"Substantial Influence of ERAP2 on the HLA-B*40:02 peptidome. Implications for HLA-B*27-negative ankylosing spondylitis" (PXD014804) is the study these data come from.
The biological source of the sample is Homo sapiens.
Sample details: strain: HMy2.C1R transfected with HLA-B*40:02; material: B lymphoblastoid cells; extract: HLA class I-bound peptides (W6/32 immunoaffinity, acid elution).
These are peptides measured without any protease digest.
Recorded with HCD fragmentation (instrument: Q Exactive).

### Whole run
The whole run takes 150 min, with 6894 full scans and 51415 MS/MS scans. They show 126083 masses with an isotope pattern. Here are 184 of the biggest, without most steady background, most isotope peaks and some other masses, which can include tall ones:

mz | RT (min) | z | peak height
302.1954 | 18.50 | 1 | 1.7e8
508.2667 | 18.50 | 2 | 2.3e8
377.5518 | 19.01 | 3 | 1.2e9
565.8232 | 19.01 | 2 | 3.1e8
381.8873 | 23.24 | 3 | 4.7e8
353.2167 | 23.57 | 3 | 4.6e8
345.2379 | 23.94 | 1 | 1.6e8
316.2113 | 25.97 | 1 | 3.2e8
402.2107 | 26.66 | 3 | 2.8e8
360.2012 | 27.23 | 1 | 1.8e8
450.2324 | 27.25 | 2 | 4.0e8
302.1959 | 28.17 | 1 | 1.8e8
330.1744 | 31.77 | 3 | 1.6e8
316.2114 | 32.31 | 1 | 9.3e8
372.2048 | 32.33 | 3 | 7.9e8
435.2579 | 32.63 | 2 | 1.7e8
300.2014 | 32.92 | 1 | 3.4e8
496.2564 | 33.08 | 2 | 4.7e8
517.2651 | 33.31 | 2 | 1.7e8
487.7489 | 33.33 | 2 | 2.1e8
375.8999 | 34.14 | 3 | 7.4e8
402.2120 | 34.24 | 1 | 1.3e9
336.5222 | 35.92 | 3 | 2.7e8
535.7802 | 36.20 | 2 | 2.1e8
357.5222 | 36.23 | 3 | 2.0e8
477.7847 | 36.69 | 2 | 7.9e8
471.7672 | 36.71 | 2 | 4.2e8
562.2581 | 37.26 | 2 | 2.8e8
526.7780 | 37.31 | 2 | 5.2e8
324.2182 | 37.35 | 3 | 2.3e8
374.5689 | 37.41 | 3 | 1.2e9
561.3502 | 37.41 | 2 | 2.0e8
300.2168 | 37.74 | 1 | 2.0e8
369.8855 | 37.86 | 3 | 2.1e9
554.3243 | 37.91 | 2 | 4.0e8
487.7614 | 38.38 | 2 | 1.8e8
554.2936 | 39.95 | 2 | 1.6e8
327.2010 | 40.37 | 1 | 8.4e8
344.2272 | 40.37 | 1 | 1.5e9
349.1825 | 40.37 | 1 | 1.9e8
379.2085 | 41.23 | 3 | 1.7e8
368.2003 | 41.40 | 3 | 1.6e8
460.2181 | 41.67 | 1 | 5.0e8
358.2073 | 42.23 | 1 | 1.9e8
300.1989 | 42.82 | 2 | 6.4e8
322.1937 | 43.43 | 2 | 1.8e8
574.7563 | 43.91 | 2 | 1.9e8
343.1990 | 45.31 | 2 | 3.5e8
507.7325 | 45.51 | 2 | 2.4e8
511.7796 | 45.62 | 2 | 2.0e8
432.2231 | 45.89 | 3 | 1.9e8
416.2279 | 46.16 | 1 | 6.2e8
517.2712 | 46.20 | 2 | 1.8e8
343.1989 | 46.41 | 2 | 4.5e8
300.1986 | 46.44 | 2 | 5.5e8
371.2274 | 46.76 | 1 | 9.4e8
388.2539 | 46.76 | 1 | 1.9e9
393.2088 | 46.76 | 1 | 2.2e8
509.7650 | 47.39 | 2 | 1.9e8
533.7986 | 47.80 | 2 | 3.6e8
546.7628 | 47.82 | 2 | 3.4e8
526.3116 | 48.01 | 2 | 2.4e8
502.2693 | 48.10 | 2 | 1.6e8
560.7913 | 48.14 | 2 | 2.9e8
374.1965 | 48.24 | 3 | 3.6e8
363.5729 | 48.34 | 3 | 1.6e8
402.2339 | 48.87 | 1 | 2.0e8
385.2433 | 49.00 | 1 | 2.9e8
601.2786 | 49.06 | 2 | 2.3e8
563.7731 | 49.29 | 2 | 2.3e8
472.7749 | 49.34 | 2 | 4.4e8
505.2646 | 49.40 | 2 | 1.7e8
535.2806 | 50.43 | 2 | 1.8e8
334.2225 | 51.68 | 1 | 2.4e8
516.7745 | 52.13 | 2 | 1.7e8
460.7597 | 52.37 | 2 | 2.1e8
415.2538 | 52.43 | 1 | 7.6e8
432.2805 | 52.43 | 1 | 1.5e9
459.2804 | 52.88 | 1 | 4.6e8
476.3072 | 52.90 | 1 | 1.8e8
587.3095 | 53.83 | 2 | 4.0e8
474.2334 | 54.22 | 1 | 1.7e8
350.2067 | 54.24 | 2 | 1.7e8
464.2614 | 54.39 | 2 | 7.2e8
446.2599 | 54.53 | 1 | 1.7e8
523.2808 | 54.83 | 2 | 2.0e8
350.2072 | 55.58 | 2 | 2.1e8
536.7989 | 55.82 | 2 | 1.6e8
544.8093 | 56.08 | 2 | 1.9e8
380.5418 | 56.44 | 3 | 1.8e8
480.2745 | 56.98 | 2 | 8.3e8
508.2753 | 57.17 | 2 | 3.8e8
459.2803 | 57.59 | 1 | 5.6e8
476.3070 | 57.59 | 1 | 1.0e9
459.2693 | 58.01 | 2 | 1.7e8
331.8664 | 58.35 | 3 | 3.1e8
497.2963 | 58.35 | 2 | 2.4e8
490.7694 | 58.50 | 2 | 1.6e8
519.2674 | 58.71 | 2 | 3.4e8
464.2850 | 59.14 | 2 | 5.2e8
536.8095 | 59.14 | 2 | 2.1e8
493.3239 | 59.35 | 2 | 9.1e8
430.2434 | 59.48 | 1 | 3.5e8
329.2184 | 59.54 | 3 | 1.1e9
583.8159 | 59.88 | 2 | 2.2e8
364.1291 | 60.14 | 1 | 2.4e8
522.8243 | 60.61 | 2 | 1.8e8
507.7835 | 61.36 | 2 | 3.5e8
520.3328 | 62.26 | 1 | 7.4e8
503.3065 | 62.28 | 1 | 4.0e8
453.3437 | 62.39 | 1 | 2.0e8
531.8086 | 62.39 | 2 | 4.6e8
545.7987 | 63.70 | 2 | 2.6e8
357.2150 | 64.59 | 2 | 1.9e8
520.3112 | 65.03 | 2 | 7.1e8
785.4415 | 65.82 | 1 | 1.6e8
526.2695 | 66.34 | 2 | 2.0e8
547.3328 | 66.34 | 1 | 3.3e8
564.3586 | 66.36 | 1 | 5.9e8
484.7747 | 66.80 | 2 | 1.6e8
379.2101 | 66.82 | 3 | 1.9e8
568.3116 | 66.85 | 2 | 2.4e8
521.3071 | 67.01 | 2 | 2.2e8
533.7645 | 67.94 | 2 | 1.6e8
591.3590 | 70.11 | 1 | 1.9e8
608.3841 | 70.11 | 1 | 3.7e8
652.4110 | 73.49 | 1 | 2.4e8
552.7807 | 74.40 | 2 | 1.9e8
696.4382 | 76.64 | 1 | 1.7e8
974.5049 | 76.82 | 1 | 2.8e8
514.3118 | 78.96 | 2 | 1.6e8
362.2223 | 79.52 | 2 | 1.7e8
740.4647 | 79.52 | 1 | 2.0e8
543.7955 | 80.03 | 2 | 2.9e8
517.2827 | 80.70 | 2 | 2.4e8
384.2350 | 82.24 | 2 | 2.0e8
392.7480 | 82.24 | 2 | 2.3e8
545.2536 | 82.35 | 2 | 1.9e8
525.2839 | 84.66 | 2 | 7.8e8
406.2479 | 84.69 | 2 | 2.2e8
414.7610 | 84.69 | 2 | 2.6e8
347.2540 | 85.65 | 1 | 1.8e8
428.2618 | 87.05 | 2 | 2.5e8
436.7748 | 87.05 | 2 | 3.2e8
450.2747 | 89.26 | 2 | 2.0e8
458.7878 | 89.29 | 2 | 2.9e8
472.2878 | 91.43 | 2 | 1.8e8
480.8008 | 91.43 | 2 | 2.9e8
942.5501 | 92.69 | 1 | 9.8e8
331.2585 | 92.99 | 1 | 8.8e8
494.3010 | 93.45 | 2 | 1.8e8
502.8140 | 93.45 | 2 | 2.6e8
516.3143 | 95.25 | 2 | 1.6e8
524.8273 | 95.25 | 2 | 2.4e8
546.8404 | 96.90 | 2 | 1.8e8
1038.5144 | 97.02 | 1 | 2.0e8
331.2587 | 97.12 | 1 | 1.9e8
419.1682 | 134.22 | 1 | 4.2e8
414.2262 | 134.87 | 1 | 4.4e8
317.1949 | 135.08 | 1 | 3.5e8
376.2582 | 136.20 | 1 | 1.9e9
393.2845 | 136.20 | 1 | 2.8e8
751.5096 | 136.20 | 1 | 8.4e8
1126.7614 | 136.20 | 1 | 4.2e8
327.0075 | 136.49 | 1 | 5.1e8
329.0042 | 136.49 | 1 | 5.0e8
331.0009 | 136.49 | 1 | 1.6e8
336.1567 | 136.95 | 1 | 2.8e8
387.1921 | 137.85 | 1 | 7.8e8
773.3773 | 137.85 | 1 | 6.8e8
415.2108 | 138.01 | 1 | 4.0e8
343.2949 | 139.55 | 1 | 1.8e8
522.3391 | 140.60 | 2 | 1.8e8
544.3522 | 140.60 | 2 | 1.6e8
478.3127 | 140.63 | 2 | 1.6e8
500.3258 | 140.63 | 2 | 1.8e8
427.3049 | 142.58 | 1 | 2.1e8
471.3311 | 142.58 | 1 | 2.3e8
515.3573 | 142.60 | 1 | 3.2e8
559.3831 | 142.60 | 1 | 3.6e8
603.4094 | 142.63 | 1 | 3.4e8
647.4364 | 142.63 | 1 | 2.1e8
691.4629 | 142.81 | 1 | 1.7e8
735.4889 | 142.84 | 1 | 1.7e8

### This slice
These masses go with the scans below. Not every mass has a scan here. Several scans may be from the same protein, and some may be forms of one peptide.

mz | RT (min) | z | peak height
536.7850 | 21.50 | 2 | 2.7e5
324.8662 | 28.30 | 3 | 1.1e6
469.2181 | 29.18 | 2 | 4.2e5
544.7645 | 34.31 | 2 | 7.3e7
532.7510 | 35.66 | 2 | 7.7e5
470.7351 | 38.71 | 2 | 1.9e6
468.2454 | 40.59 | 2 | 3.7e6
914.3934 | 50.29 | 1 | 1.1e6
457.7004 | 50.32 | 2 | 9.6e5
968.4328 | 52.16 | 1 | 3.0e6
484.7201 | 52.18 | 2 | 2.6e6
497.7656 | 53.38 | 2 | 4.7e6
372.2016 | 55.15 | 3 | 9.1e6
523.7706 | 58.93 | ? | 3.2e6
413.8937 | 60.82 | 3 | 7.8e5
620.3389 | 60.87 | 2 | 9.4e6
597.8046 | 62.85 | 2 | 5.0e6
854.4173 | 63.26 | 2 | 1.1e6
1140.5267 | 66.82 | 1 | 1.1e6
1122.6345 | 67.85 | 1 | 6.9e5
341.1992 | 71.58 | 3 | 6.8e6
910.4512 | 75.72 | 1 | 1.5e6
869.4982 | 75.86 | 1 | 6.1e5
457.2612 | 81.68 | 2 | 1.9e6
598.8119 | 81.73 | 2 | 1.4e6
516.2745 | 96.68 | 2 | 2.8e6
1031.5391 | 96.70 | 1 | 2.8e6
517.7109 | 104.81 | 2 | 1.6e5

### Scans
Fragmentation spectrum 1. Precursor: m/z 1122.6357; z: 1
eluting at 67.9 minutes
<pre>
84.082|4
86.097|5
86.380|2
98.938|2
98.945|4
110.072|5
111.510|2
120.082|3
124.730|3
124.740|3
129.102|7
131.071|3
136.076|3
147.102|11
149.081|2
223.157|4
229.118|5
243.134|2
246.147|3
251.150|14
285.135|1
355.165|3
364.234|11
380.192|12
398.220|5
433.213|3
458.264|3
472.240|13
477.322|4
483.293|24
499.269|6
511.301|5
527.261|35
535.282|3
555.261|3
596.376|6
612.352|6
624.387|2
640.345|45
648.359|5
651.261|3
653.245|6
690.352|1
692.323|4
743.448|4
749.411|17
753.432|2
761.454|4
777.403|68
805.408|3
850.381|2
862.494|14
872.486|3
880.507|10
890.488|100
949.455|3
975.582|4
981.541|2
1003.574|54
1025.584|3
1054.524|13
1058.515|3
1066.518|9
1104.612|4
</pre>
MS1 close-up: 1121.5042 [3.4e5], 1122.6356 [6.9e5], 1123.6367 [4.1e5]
Match: IEHFIHIIT - favoured; or IEHFIHLIT - outside chance
I/L variants: identical fragment masses.
Source protein: Sodium/potassium-transporting ATPase subunit alpha-1 (ATP1A1, P05023) (or a close relative)
What each peak is (best match):
b7: 890.488
b6: 777.403
b8: 1003.574
b5: 640.345
b4: 527.261
y4: 483.293
a6: 749.411
y7-H2O: 862.494
int. IH: 251.150
b3: 380.192
int. IHI: 364.234
y7: 880.507
a5: 612.352
y5: 596.376
a4: 499.269
int. HFI: 398.220
int. FIHI: 511.301
imm L/I: 86.097
imm H: 110.072
y6: 743.448
prec-H2O: 1104.612
int. IH-CO: 223.157
a8: 975.582
int. IHII: 477.322
b7-H2O: 872.486
imm F: 120.082
b2: 243.134
int. HF: 285.135

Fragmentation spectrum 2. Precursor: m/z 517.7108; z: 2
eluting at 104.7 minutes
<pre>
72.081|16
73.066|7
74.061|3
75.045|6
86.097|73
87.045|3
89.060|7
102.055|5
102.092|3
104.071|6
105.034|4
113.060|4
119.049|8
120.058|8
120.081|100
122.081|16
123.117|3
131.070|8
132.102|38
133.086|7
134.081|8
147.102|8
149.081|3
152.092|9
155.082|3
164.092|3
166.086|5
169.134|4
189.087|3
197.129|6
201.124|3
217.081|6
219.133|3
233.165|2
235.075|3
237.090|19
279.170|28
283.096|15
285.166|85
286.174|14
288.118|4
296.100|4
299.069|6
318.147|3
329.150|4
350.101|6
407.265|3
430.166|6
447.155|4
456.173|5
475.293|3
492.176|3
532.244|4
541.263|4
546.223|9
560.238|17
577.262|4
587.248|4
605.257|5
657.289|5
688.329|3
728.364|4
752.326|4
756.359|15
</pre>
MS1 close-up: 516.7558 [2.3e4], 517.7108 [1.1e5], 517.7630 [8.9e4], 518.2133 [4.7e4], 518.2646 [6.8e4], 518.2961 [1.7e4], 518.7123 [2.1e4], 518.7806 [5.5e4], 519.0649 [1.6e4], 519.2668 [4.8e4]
Match: none found

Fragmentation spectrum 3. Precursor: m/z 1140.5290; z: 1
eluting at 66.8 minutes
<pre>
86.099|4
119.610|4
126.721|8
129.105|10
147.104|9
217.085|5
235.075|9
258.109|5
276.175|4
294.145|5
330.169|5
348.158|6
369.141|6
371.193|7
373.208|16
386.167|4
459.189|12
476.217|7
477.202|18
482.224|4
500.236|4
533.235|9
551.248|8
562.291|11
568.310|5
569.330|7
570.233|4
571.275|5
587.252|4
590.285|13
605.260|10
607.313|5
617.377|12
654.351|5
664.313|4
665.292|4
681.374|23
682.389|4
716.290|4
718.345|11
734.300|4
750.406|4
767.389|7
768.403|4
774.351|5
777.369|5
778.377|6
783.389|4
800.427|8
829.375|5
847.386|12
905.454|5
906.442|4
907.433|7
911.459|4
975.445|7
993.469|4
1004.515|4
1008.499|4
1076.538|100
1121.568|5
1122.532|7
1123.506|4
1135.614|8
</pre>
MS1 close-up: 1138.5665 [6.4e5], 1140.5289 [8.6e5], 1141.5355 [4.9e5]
Match: LESM[Oxidation]IQEQF - secure
Source protein: Alpha-adducin (ADD1, P35611)
What each peak is:
b4: 477.202
b5: 590.285
b7: 847.386
b4-H2O: 459.189
a5: 562.291
b6: 718.345
y4-H2O: 533.235
y4: 551.248
b8: 975.445
int. SM[Oxidation]IQ: 476.217
int. IQE: 371.193
int. SM[Oxidation]I: 348.158
y2: 294.145
b7-H2O: 829.375
b3: 330.169
int. QEQ: 386.167
b7-CH4SO: 783.389
prec-NH3: 1123.506

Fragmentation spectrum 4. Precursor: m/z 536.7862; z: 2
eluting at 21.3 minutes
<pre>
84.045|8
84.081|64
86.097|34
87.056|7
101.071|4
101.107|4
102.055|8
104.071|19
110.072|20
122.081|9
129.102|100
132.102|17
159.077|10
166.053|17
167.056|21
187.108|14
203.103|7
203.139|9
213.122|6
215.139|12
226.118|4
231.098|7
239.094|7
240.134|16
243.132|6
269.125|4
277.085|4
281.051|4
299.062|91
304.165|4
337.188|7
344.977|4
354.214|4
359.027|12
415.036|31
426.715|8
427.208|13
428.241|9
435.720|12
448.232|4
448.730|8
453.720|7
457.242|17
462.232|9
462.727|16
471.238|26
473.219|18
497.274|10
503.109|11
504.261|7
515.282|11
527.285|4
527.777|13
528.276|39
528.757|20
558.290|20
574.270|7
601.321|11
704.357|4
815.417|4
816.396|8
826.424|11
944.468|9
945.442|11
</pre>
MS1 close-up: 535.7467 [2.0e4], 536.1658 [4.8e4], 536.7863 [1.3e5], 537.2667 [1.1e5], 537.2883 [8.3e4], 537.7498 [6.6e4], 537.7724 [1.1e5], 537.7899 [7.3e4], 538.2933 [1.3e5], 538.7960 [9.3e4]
Match: KEKEPGNSAL - secure
Source protein: Ninein (NIN, Q8N4C6)
What each peak is:
imm K-NH3: 84.081
prec-NH3 2+: 528.276
imm L/I: 86.097
b9 2+: 471.238
y6: 558.290
y1: 132.102
b2-H2O: 240.134
b9-NH3 2+: 462.727
prec-H2O 2+: 527.777
b8-NH3 2+: 427.208
b8 2+: 435.720
b4: 515.282
b4-H2O: 497.274
y2: 203.139
y9: 944.468
b9-H2O 2+: 462.232
imm E: 102.055
b8-H2O 2+: 426.715
imm E-H2O: 84.045
imm N: 87.056
a1: 101.107
int. PGN: 269.125

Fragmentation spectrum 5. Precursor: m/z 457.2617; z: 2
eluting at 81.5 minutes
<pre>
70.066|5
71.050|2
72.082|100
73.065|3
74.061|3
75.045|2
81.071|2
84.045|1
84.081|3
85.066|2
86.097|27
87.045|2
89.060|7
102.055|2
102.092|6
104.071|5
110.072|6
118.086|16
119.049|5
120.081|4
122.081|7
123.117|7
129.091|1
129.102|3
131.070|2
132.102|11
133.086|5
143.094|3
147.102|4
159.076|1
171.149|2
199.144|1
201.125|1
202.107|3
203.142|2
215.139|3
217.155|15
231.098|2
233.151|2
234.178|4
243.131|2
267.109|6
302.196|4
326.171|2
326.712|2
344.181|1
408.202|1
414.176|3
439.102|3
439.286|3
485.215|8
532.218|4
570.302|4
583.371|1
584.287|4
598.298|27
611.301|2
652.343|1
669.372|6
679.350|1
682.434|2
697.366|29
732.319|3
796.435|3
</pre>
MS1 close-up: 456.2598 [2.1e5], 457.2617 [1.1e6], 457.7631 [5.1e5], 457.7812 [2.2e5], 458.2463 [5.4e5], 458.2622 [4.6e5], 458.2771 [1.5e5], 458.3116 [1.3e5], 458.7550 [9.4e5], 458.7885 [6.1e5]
Match: HEFALVVV - secure
Source protein: BRISC and BRCA1-A complex member 1 (BABAM1, Q9NWV8)
What each peak is:
imm V: 72.082
b6: 697.366
imm L/I: 86.097
b5: 598.298
y1: 118.086
y2: 217.155
b4: 485.215
imm H: 110.072
a6: 669.372
b2: 267.109
a5: 570.302
imm F: 120.081
b7: 796.435
b3: 414.176
imm E: 102.055
b6-H2O: 679.350
imm E-H2O: 84.045
y2-H2O: 199.144

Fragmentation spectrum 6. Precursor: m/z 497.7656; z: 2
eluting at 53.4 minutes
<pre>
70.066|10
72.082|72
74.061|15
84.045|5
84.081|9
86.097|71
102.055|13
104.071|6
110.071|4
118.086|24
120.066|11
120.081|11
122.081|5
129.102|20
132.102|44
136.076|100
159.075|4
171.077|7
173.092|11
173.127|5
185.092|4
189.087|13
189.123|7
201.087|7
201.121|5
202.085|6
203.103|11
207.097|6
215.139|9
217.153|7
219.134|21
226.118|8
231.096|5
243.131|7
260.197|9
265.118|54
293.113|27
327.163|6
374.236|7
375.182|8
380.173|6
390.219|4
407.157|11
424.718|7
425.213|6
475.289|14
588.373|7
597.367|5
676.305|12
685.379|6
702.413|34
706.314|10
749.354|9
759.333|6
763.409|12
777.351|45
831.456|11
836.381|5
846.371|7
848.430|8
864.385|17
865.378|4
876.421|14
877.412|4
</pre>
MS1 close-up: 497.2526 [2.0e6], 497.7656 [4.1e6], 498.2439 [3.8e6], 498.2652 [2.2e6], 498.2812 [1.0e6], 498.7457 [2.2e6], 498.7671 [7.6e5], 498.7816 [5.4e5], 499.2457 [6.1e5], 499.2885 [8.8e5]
Match: YENLTNKL - secure
Source protein: Ninein (NIN, Q8N4C6)
What each peak is:
imm Y: 136.076
imm L/I: 86.097
a2: 265.118
y1: 132.102
y6: 702.413
b2: 293.113
imm T: 74.061
y4: 475.289
imm E: 102.055
b3: 407.157
y7: 831.456
imm K-NH3: 84.081
int. LT: 215.139
y2: 260.197
y5: 588.373
y3: 374.236
imm E-H2O: 84.045

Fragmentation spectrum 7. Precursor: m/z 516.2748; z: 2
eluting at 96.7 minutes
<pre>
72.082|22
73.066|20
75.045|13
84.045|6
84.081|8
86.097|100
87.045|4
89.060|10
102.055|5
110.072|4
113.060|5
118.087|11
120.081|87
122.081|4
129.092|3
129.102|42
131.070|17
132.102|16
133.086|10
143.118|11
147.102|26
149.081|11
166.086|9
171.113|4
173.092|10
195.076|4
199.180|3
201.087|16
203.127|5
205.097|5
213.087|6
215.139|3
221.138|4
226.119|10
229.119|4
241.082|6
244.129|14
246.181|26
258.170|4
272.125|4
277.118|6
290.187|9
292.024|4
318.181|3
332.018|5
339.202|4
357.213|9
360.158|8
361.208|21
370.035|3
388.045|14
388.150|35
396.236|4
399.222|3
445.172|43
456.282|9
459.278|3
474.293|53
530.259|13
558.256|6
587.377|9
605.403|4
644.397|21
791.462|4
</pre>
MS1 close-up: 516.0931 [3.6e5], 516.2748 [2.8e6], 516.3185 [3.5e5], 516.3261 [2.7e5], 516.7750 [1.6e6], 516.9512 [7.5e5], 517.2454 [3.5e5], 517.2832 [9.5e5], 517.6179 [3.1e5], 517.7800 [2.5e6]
Match: [Gln->pyro-Glu]-QEFGILDKV - secure
Source protein: ATP-dependent Clp protease proteolytic subunit, mitochondrial (CLPP, Q16740)
What each peak is:
imm L/I: 86.097
imm F: 120.081
y4: 474.293
b4: 445.172
b3: 388.150
y2: 246.181
imm V: 72.082
y6: 644.397
y3: 361.208
int. DK: 244.129
a5: 530.259
y1: 118.087
int. GI-CO: 143.118
y4-H2O: 456.282
y5: 587.377
int. LDK: 357.213
imm K-NH3: 84.081
a3: 360.158
a1: 84.045
b2: 241.082
b5: 558.256
a2: 213.087
int. EF: 277.118
imm E: 102.055
int. FG: 205.097
y7 2+: 396.236
int. LD: 229.119
int. GI: 171.113
y7: 791.462
int. FGI: 318.181
int. GILD: 399.222

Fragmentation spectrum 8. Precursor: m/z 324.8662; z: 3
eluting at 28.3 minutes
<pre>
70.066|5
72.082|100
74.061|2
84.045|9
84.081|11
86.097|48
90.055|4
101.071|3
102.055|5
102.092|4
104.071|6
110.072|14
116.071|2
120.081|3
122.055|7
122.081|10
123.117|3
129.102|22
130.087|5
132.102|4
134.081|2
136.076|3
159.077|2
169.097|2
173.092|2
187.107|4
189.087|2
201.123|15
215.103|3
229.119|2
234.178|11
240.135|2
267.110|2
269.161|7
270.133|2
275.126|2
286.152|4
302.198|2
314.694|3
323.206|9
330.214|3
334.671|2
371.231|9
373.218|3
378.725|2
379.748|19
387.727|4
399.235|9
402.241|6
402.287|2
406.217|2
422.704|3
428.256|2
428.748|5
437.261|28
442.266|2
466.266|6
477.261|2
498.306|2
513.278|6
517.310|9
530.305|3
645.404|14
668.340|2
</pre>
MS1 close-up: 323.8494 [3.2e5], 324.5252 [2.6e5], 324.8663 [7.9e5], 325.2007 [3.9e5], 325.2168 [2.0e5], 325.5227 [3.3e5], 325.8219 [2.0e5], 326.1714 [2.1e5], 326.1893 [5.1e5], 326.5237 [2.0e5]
Match: VDIKDRKV - secure
Source protein: GTP-binding nuclear protein Ran (RAN, P62826)
What each peak is:
imm V: 72.082
imm L/I: 86.097
y7 2+: 437.261
y6 2+: 379.748
int. DI-CO: 201.123
y5: 645.404
imm K-NH3: 84.081
y4: 517.310
y5 2+: 323.206
y6-NH3 2+: 371.231
y7-NH3 2+: 428.748
a2: 187.107
y5-NH3 2+: 314.694
b2: 215.103
b7 2+: 428.256
y3: 402.287
int. DI: 229.119

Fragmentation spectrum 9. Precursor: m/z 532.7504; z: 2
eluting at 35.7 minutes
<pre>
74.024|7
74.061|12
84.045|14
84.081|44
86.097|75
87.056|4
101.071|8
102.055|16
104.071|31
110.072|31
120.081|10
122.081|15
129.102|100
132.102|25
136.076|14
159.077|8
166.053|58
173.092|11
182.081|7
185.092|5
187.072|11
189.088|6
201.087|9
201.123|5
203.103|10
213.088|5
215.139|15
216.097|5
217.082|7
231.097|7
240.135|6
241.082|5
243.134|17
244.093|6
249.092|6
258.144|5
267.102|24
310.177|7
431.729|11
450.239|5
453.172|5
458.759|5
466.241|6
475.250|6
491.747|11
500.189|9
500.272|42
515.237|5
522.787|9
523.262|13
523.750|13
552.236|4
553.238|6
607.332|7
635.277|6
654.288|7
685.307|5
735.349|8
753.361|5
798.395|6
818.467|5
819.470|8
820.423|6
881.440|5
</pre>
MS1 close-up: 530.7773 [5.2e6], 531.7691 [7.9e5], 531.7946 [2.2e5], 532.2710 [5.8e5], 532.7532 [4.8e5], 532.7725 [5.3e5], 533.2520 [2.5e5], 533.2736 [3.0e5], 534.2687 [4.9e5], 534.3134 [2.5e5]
Match: [Gln->pyro-Glu]-QESTKQLTM[Oxidation] - favoured
Source protein: Ubiquitin carboxyl-terminal hydrolase 22 (USP22, Q9UPT9) (or a close relative), if the peptide is right
What each peak is:
imm L/I: 86.097
y1: 166.053
imm K-NH3: 84.081
y2: 267.102
imm E: 102.055
a1: 84.045
prec-H2O 2+: 523.750
imm T: 74.061
y2-CH4SO: 203.103
imm Q: 101.071
y2-H2O: 249.092
b7: 798.395
b2: 241.082
a2: 213.088
b8-H2O: 881.440
b6: 685.307

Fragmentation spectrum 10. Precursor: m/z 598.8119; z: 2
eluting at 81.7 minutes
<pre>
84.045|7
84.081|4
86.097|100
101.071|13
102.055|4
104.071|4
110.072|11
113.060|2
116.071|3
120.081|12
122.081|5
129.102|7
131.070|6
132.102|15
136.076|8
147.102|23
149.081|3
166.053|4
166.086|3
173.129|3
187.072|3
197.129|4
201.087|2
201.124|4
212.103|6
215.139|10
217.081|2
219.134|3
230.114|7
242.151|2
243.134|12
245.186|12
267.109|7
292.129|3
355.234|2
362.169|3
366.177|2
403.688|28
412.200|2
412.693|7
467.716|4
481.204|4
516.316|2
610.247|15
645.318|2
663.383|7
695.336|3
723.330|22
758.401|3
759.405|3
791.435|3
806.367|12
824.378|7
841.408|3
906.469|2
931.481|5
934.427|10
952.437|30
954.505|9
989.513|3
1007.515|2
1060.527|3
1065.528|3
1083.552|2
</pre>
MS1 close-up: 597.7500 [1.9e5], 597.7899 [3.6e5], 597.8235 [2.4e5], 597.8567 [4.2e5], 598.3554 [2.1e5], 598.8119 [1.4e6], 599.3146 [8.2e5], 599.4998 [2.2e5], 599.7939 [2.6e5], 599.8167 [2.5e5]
Match: HEVDELTQII - secure
Source protein: DNA-directed RNA polymerase II subunit RPB9 (POLR2I, P36954)
What each peak is:
imm L/I: 86.097
b8: 952.437
b7-H2O 2+: 403.688
b6: 723.330
b5: 610.247
y1: 132.102
imm Q: 101.071
y2: 245.186
b7-H2O: 806.367
imm H: 110.072
int. LT: 215.139
b8-H2O: 934.427
b7: 824.378
b2: 267.109
b7 2+: 412.693
int. TQ: 230.114
imm E-H2O: 84.045
int. TQ-H2O: 212.103
int. LT-H2O: 197.129
imm E: 102.055
b4: 481.204
b8-H2O 2+: 467.716
b9: 1065.528
b6 2+: 362.169
a6: 695.336
b3: 366.177
y3-H2O: 355.234
int. QI: 242.151
Probably co-isolated: IEYQFVERL, charge 2, m/z 598.82; its peaks: b2 243.134, y4 516.316, y5 663.383, y6 791.435, y7 954.505, y8 1083.552

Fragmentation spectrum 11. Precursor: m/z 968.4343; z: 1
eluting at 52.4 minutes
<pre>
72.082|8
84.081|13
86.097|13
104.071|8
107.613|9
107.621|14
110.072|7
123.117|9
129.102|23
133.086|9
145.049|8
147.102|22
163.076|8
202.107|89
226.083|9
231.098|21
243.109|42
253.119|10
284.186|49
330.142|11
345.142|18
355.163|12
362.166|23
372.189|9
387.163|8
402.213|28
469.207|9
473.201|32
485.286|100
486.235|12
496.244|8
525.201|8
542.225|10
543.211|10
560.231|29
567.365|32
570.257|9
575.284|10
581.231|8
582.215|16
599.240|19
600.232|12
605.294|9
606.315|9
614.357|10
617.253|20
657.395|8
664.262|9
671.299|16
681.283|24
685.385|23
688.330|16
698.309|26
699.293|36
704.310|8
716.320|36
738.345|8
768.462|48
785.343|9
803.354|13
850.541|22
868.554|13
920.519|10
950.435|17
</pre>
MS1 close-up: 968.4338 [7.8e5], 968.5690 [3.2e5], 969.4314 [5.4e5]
Match: TENQSGVSF - secure
Source protein: Sodium/potassium-transporting ATPase subunit alpha-1 (ATP1A1, P05023)
What each peak is:
b7: 716.320
b7-NH3: 699.293
b4: 473.201
b5: 560.231
b7-H2O: 698.309
b2: 231.098
b6: 617.253
b6-H2O: 599.240
b3: 345.142
a7: 688.330
b8: 803.354
b6-NH3: 600.232
int. NQS: 330.142
y2: 253.119
b5-H2O: 542.225
b5-NH3: 543.211
b8-H2O: 785.343
int. QSGV: 372.189
int. NQSG: 387.163
y7: 738.345
imm V: 72.082
y5: 496.244

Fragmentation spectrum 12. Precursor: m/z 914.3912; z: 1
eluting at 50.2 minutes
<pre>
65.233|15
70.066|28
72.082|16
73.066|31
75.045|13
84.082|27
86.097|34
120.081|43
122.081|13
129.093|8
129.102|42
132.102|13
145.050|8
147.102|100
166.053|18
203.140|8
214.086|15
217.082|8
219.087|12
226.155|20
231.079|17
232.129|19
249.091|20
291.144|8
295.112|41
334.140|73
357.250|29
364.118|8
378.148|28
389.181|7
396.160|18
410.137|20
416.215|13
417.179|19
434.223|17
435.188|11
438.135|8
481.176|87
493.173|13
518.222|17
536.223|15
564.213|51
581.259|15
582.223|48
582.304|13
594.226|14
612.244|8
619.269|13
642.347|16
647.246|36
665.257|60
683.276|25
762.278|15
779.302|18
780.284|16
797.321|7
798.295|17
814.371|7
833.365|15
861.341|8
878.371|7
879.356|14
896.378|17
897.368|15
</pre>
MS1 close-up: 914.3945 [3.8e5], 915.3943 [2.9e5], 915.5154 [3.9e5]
Match: ADFM[Oxidation]TTNV - secure
Source protein: Alpha-adducin (ADD1, P35611)
What each peak is:
b4: 481.176
b3: 334.140
b6-H2O: 665.257
b5-H2O: 564.213
b5: 582.223
imm F: 120.081
int. FM[Oxidation]T-H2O: 378.148
b6: 683.276
int. DFM[Oxidation]: 410.137
y2: 232.129
b4-CH4SO: 417.179
int. FM[Oxidation]T: 396.160
b7-H2O: 779.302
b5-CH4SO: 518.222
y4: 434.223
prec-H2O: 896.378
imm V: 72.082
b7-NH3: 780.284
y5: 581.259
prec-NH3: 897.368
y4-H2O: 416.215
b6-CH4SO: 619.269
b7: 797.321

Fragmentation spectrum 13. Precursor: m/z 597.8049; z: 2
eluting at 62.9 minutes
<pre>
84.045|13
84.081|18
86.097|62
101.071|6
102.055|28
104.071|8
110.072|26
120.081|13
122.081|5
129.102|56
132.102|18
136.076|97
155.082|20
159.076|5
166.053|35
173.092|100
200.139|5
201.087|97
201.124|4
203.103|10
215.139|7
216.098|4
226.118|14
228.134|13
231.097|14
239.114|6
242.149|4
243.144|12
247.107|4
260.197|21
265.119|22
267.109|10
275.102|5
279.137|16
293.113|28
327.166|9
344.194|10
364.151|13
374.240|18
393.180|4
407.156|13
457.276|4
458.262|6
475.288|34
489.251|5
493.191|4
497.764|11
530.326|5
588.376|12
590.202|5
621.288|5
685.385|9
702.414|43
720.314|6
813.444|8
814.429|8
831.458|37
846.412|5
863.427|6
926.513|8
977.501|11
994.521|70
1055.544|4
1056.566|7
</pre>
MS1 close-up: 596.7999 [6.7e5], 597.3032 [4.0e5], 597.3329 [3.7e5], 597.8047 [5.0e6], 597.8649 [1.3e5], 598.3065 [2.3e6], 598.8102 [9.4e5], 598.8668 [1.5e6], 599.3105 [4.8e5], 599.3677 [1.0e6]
Compared with scan 6, the neutral mass is about 200.08 Da heavier. Shared peaks include scan 6's y1, y2, y3, y4, y5, y6 and y7. Shifted by that mass: that scan's b2 to 493.191 (b4 here).
Match: AEYENLTNKL - secure
Source protein: Ninein (NIN, Q8N4C6)
What each peak is:
a2: 173.092
imm Y: 136.076
b2: 201.087
y8: 994.521
imm L/I: 86.097
y6: 702.414
y7: 831.458
y4: 475.288
int. EY: 293.113
imm E: 102.055
int. EY-CO: 265.119
y2: 260.197
y1: 132.102
imm K-NH3: 84.081
y3: 374.240
imm E-H2O: 84.045
int. YEN: 407.156
b3: 364.151
int. NL: 228.134
y5: 588.376
int. NK: 243.144
y8-NH3: 977.501
y8 2+: 497.764
int. TNK: 344.194
y6-NH3: 685.385
y7-H2O: 813.444
y7-NH3: 814.429
int. LT: 215.139
b6: 720.314
y4-NH3: 458.262
y8-NH3 2+: 489.251
int. NL-CO: 200.139
int. EY-H2O: 275.102
y4-H2O: 457.276
b4: 493.191
int. TN: 216.098

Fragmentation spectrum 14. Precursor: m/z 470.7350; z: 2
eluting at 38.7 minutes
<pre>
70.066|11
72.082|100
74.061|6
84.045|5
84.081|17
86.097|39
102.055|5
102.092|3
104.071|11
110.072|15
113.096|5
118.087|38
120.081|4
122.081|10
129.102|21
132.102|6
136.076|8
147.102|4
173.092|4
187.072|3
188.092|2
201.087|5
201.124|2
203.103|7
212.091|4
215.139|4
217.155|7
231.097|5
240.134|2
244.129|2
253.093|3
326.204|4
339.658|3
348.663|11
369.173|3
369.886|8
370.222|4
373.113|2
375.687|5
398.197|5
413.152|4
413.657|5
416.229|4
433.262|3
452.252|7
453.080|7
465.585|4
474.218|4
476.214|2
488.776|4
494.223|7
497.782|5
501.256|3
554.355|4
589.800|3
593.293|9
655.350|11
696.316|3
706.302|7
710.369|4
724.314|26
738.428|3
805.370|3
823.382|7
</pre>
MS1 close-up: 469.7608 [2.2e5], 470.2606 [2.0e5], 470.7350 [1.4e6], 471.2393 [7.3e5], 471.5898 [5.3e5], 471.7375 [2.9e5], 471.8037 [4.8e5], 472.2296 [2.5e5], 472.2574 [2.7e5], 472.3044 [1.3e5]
Match: TEKDSYVV - secure
Source protein: RNA-binding protein RO60 (RO60, P10155)
What each peak is:
imm V: 72.082
y1: 118.087
b6: 724.314
imm K-NH3: 84.081
imm Y: 136.076
b6-H2O: 706.302
b7: 823.382
int. KDSY: 494.223
a2: 203.103
y2: 217.155
a1: 74.061
imm E: 102.055
b2: 231.097
imm E-H2O: 84.045
b4: 474.218
y6: 710.369
a6: 696.316
b7-H2O: 805.370
int. KD: 244.129

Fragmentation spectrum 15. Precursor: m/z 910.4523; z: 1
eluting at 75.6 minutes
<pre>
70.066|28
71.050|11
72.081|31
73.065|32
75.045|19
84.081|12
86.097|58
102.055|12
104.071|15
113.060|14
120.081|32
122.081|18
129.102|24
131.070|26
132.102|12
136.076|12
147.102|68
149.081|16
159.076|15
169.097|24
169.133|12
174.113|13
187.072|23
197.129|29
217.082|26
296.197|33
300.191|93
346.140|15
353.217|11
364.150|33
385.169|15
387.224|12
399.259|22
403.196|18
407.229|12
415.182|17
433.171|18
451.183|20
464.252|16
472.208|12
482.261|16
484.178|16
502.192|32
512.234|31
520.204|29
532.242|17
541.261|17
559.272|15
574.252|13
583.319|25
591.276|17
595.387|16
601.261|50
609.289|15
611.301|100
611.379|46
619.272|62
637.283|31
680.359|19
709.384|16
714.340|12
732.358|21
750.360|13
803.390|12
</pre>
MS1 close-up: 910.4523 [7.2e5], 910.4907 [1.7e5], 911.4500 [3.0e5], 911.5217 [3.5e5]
Match: SEFSSVLAA - probable
Source protein: Vesicle-associated membrane protein 7 (VAMP7, P51809)
What each peak is:
int. SVL: 300.191
b6-H2O: 619.272
imm L/I: 86.097
b3: 364.150
imm F: 120.081
b6: 637.283
imm V: 72.081
b5-H2O: 520.204
b2: 217.082
b7-H2O: 732.358
b4: 451.183
b4-H2O: 433.171
a6: 609.289
b7: 750.360
b8-H2O: 803.390
int. SSVL: 387.224
imm E: 102.055

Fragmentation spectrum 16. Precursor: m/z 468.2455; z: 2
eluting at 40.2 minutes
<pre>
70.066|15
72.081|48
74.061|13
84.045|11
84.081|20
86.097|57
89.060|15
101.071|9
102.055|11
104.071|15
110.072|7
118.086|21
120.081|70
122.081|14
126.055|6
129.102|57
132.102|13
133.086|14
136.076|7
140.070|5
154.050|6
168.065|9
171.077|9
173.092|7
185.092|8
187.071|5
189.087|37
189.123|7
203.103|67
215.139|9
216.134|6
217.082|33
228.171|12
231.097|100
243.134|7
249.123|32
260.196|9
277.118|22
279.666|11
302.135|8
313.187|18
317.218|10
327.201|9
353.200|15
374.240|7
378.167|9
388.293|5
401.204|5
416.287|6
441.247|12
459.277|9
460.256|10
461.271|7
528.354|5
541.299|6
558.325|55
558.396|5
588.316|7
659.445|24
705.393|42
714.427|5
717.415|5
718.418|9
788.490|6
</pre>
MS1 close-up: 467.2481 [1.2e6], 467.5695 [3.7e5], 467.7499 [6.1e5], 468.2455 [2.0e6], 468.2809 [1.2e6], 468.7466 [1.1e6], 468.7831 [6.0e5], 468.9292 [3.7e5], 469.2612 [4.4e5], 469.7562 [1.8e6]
Match: TEFPSKQV - secure
Source protein: Cell division cycle-associated protein 3 (CDCA3, Q99618)
What each peak is:
b2: 231.097
imm F: 120.081
a2: 203.103
y5: 558.325
imm V: 72.081
y6: 705.393
y1: 118.086
imm K-NH3: 84.081
int. PSK: 313.187
y6 2+: 353.200
imm P: 70.066
a1: 74.061
int. PSKQ: 441.247
imm E: 102.055
y5 2+: 279.666
imm E-H2O: 84.045
int. FPSK: 460.256
b3: 378.167
imm Q: 101.071
int. PS: 185.092
y4: 461.271
y3: 374.240
y5-NH3: 541.299
int. SK: 216.134
Probably co-isolated: FETAVKKL, charge 2, m/z 468.28; its peaks: y1 132.102, y2 260.196, b2 277.118, y3 388.293, y5 558.396, y6 659.445, y7 788.490

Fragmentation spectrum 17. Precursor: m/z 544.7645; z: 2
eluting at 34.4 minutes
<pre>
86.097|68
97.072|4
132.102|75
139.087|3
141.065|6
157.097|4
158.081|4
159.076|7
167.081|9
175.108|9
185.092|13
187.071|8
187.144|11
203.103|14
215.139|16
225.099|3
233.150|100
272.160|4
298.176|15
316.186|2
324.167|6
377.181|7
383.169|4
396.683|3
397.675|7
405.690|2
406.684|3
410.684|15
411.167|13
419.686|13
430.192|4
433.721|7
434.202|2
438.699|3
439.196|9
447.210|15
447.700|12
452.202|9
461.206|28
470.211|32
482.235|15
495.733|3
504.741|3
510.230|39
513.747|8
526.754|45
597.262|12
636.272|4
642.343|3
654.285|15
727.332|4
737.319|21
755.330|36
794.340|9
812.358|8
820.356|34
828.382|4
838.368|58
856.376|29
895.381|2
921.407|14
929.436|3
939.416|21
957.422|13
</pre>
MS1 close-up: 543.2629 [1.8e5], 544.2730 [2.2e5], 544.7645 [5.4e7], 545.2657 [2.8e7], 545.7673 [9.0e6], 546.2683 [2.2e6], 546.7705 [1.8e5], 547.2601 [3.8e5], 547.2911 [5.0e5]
Match: GESHVSGTTTL - secure
Source protein: Ubiquitin carboxyl-terminal hydrolase 22 (USP22, Q9UPT9)
What each peak is:
y2: 233.150
y1: 132.102
imm L/I: 86.097
b9-H2O: 838.368
b5: 510.230
b8: 755.330
b10-H2O 2+: 470.211
b9: 856.376
b8-H2O: 737.319
b10-H2O: 939.416
y2-H2O: 215.139
a5: 482.235
b7: 654.285
int. TT: 203.103
int. TT-H2O: 185.092
b10: 957.422
b9-H2O 2+: 419.686
b6: 597.262
int. TT-CO: 175.108
b2: 187.071
a2: 159.076
int. SHV: 324.167
a8: 727.332
a9: 828.382
b7-H2O: 636.272
int. SH: 225.099
a10: 929.436
y3-H2O: 316.186

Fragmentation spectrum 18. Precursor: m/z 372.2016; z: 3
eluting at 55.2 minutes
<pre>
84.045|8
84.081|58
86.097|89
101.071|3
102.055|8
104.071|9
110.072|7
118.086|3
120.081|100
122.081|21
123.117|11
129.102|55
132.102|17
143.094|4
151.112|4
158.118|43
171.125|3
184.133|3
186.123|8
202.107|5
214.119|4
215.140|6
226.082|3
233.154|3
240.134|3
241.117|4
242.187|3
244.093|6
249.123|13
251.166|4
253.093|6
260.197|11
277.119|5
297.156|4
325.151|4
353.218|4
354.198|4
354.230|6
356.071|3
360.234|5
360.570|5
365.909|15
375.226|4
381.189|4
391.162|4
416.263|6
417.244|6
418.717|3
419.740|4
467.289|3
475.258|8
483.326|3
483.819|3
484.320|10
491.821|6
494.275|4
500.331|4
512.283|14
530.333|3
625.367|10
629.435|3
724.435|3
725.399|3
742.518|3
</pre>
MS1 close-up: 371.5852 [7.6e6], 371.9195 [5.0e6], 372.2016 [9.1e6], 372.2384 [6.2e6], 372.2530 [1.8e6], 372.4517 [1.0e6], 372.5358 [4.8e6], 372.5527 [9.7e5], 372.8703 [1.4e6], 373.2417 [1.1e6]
Match: FENVIHDKL - secure
Source protein: Nuclear autoantigen Sp-100 (SP100, P23497)
What each peak is:
imm F: 120.081
imm L/I: 86.097
imm K-NH3: 84.081
y1: 132.102
y4: 512.283
a2: 249.123
y2: 260.197
y5: 625.367
int. NV-CO: 186.123
imm E-H2O: 84.045
imm E: 102.055
y8-H2O 2+: 475.258
imm H: 110.072
int. HD: 253.093
int. EN: 244.093
b2: 277.119
int. NV: 214.119
y7 2+: 419.740
y3: 375.226
int. HDK: 381.189
y4-H2O: 494.275
b3: 391.162
int. EN-H2O: 226.082
y2-H2O: 242.187
y6: 724.435

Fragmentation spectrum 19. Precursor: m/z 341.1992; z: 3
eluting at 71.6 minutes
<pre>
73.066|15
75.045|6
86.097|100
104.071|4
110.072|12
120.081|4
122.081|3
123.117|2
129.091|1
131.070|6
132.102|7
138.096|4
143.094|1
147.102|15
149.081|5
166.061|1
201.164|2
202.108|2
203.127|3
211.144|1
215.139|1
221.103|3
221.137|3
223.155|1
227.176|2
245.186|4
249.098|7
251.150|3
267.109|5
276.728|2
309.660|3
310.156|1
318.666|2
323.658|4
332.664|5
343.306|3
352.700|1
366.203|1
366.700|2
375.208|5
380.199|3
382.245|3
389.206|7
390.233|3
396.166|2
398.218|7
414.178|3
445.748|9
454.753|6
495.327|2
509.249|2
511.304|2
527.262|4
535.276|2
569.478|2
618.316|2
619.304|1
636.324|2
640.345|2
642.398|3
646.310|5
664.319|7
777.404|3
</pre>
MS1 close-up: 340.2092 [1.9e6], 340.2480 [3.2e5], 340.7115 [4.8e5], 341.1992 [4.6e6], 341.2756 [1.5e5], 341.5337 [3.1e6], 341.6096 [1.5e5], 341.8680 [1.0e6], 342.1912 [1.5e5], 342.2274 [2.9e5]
Match: IEHFIHII - favoured; or IEHFIHLI - outside chance
I/L variants: identical fragment masses.
Source protein: Sodium/potassium-transporting ATPase subunit alpha-1 (ATP1A1, P05023) (or a close relative)
What each peak is (best match):
imm L/I: 86.097
imm H: 110.072
b7 2+: 445.748
b6 2+: 389.206
y1: 132.102
int. EH-H2O: 249.098
int. HFI: 398.218
y7 2+: 454.753
int. EH: 267.109
y2: 245.186
b4: 527.262
imm F: 120.081
y5: 642.398
int. IH: 251.150
b6: 777.404
y3: 382.245
int. EHF: 414.178
y6 2+: 390.233
int. FIHI: 511.304
b5: 640.345
y2-H2O: 227.176
int. EHF-H2O: 396.166
b4-H2O: 509.249
int. HFIH: 535.276
y4: 495.327
int. IH-CO: 223.155
a2: 215.139

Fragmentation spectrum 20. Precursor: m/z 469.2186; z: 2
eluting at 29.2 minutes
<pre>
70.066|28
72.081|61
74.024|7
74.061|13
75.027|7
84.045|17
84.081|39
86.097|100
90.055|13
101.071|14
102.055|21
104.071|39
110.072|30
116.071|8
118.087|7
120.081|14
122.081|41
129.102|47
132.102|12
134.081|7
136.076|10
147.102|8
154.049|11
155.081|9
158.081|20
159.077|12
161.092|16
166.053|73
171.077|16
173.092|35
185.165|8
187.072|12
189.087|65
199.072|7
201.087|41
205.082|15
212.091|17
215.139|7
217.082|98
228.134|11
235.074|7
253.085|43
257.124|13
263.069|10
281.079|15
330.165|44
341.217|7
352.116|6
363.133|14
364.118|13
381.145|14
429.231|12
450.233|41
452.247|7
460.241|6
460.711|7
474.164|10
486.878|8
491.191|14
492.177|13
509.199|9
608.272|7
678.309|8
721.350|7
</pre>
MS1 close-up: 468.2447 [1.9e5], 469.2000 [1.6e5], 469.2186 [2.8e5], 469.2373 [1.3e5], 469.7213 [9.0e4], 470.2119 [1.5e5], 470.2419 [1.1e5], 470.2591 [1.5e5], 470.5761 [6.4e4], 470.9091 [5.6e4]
Match: SEIVQQSM[Oxidation] - secure
Source protein: Coiled-coil domain-containing protein R3HCC1L (R3HCC1L, Q7Z5L2)
What each peak is:
imm L/I: 86.097
b2: 217.082
y1: 166.053
a2: 189.087
imm V: 72.081
b3: 330.165
y2: 253.085
imm E: 102.055
imm E-H2O: 84.045
y3-H2O: 363.133
y4-H2O: 491.191
imm Q: 101.071
y3: 381.145
y3-NH3: 364.118
y4-NH3: 492.177
int. QQ: 257.124
b4: 429.231
int. VQ: 228.134
y4: 509.199
y2-H2O: 235.074
prec-NH3 2+: 460.711
y6: 721.350
int. IVQ: 341.217
y5: 608.272
b2-H2O: 199.072

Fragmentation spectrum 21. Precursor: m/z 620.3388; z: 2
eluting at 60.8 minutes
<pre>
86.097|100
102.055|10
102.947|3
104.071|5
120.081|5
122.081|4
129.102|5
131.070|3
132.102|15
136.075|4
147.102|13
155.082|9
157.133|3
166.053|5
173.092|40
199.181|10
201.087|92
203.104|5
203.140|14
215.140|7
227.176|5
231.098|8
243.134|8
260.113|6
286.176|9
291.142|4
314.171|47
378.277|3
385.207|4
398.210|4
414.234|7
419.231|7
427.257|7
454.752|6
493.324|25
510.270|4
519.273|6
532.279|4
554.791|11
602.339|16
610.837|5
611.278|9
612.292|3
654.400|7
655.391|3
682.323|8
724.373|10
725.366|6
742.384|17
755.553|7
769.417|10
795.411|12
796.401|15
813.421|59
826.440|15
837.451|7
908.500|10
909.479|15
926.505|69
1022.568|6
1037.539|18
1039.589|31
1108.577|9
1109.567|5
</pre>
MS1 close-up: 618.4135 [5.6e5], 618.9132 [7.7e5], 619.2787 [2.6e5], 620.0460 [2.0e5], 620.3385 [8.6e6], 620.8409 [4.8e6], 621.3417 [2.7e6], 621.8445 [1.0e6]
Match: AEILARDGPNAL - secure
Source protein: Sodium/potassium-transporting ATPase subunit alpha-1 (ATP1A1, P05023)
What each peak is:
imm L/I: 86.097
b2: 201.087
y9: 926.505
y8: 813.421
b3: 314.171
a2: 173.092
y10: 1039.589
b10: 1037.539
y7: 742.384
y1: 132.102
y8-NH3: 796.401
b8: 826.440
y9-NH3: 909.479
y2: 203.140
y8-H2O: 795.411
b11 2+: 554.791
y7-H2O: 724.373
int. IL-CO: 199.181
b7: 769.417
imm E: 102.055
y9-H2O: 908.500
a3: 286.176
int. GP: 155.082
b11: 1108.577
int. EI: 243.134
b6: 654.400
y4: 414.234
int. EI-CO: 215.140
b4: 427.257
y9-H2O 2+: 454.752
y10-NH3: 1022.568
b10 2+: 519.273
int. IL: 227.176
b10-H2O 2+: 510.270
y8-H2O 2+: 398.210

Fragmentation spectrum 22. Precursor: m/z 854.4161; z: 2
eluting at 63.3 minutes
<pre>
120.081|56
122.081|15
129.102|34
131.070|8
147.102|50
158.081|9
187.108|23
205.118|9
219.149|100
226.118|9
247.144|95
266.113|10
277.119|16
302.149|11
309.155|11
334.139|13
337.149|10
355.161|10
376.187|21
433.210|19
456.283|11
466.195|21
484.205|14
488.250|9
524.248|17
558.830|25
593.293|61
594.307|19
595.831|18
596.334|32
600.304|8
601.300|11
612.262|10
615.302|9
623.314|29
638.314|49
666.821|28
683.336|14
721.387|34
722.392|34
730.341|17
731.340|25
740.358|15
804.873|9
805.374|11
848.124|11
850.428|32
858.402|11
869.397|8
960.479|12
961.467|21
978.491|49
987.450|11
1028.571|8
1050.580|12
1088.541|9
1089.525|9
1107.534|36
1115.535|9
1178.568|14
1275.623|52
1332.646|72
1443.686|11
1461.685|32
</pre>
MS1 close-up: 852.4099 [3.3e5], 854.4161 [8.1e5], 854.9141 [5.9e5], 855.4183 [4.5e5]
Match: VFEGPAEQEKPGFSVS - secure
Source protein: Zinc finger protein 672 (ZNF672, Q499Z4)
What each peak is:
a2: 219.149
b2: 247.144
y13: 1332.646
y6: 593.293
imm F: 120.081
y12: 1275.623
y12 2+: 638.314
y9: 978.491
y10: 1107.534
y7: 721.387
y14: 1461.685
y8: 850.428
y13 2+: 666.821
y14 2+: 731.340
y2-H2O: 187.108
b3: 376.187
y9-NH3: 961.467
b4: 433.210
b7: 730.341
int. FE: 277.119
y11: 1178.568
int. PAEQEK: 683.336
int. FEG: 334.139
y9-H2O: 960.479
b6: 601.300
y15 2+ iso1: 805.374
int. PGF: 302.149
b9: 987.450
b8: 858.402
y14-H2O: 1443.686
int. EGPA: 355.161
y2: 205.118
y15 2+: 804.873
int. GPA: 226.118
b10: 1115.535
y10-H2O: 1089.525
int. PGFSV: 488.250

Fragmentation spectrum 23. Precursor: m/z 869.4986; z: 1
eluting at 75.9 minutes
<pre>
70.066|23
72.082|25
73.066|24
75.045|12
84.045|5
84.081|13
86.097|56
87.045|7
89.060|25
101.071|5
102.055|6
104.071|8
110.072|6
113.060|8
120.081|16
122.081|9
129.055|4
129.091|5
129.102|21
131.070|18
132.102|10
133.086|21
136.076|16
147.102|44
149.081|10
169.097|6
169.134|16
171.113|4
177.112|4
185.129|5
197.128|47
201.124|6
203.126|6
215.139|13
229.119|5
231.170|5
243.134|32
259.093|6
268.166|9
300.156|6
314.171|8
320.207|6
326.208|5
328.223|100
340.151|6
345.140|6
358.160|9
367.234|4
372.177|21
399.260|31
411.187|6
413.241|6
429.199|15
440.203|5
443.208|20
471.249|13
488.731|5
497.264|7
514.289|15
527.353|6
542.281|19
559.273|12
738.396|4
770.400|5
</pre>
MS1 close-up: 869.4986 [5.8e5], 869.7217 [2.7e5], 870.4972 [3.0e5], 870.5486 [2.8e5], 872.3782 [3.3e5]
Match: LEEVAPVL - secure
Source protein: Ninein (NIN, Q8N4C6)
What each peak is:
y3: 328.223
imm L/I: 86.097
b2: 243.134
y4: 399.260
imm V: 72.082
imm P: 70.066
b3: 372.177
b5: 542.281
int. EEVA: 429.199
a5: 514.289
a2: 215.139
b4: 471.249
y1: 132.102
int. VAP: 268.166
int. EEV: 358.160
imm E: 102.055
int. EVA: 300.156
int. EEV-H2O: 340.151
y2: 231.170
imm E-H2O: 84.045
int. VAPV: 367.234

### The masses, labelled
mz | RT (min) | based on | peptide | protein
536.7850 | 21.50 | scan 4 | KEKEPGNSAL | NIN
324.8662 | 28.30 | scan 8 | VDIKDRKV | RAN
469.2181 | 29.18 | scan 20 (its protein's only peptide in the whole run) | SEIVQQSM[Oxidation] | R3HCC1L (rests on one peptide)
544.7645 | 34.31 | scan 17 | GESHVSGTTTL | USP22
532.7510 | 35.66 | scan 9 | [Gln->pyro-Glu]-QESTKQLTM[Oxidation] (uncertain) | USP22 (or a close relative), if the peptide is right
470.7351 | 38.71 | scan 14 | TEKDSYVV | RO60
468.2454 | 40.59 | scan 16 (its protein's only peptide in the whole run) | TEFPSKQV | CDCA3 (rests on one peptide)
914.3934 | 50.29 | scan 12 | ADFM[Oxidation]TTNV | ADD1
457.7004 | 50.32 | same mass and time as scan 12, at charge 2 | ADFM[Oxidation]TTNV | ADD1
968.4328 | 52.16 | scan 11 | TENQSGVSF | ATP1A1
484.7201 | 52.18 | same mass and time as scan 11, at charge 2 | TENQSGVSF | ATP1A1
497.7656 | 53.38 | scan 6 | YENLTNKL | NIN
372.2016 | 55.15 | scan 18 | FENVIHDKL | SP100
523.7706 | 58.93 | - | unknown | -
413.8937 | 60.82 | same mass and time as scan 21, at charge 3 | AEILARDGPNAL | ATP1A1
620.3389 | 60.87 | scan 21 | AEILARDGPNAL | ATP1A1
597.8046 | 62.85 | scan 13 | AEYENLTNKL | NIN
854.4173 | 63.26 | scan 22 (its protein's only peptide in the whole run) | VFEGPAEQEKPGFSVS | ZNF672 (rests on one peptide)
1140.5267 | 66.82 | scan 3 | LESM[Oxidation]IQEQF | ADD1
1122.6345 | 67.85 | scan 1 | IEHFIHIIT (I or L uncertain) | ATP1A1 (or a close relative)
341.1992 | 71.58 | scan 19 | IEHFIHII (I or L uncertain) | ATP1A1 (or a close relative)
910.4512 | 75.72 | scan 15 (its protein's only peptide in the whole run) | SEFSSVLAA | VAMP7 (rests on one peptide)
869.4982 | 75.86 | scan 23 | LEEVAPVL | NIN
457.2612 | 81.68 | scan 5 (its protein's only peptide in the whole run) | HEFALVVV | BABAM1 (rests on one peptide)
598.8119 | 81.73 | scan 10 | HEVDELTQII | POLR2I
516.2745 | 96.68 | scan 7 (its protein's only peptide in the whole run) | [Gln->pyro-Glu]-QEFGILDKV | CLPP (rests on one peptide)
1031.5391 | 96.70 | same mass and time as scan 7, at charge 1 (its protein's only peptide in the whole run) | [Gln->pyro-Glu]-QEFGILDKV | CLPP (rests on one peptide)
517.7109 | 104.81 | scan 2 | unknown | -

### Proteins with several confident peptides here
- Scans 1, 11, 19 and 21: 4 peptides of Sodium/potassium-transporting ATPase subunit alpha-1 (ATP1A1, P05023). These scans cover residues 69-80, 288-296 and 403-411 of its 1023 residues. 2 of the peptides could also come from a close relative.
- Scans 3 and 12: 2 peptides of Alpha-adducin (ADD1, P35611). These scans cover residues 71-79 and 95-102 of its 737 residues.
- Scans 4, 6, 13 and 23: 4 peptides of Ninein (NIN, Q8N4C6). These scans cover residues 42-49, 495-504 and 1621-1630 of its 2090 residues.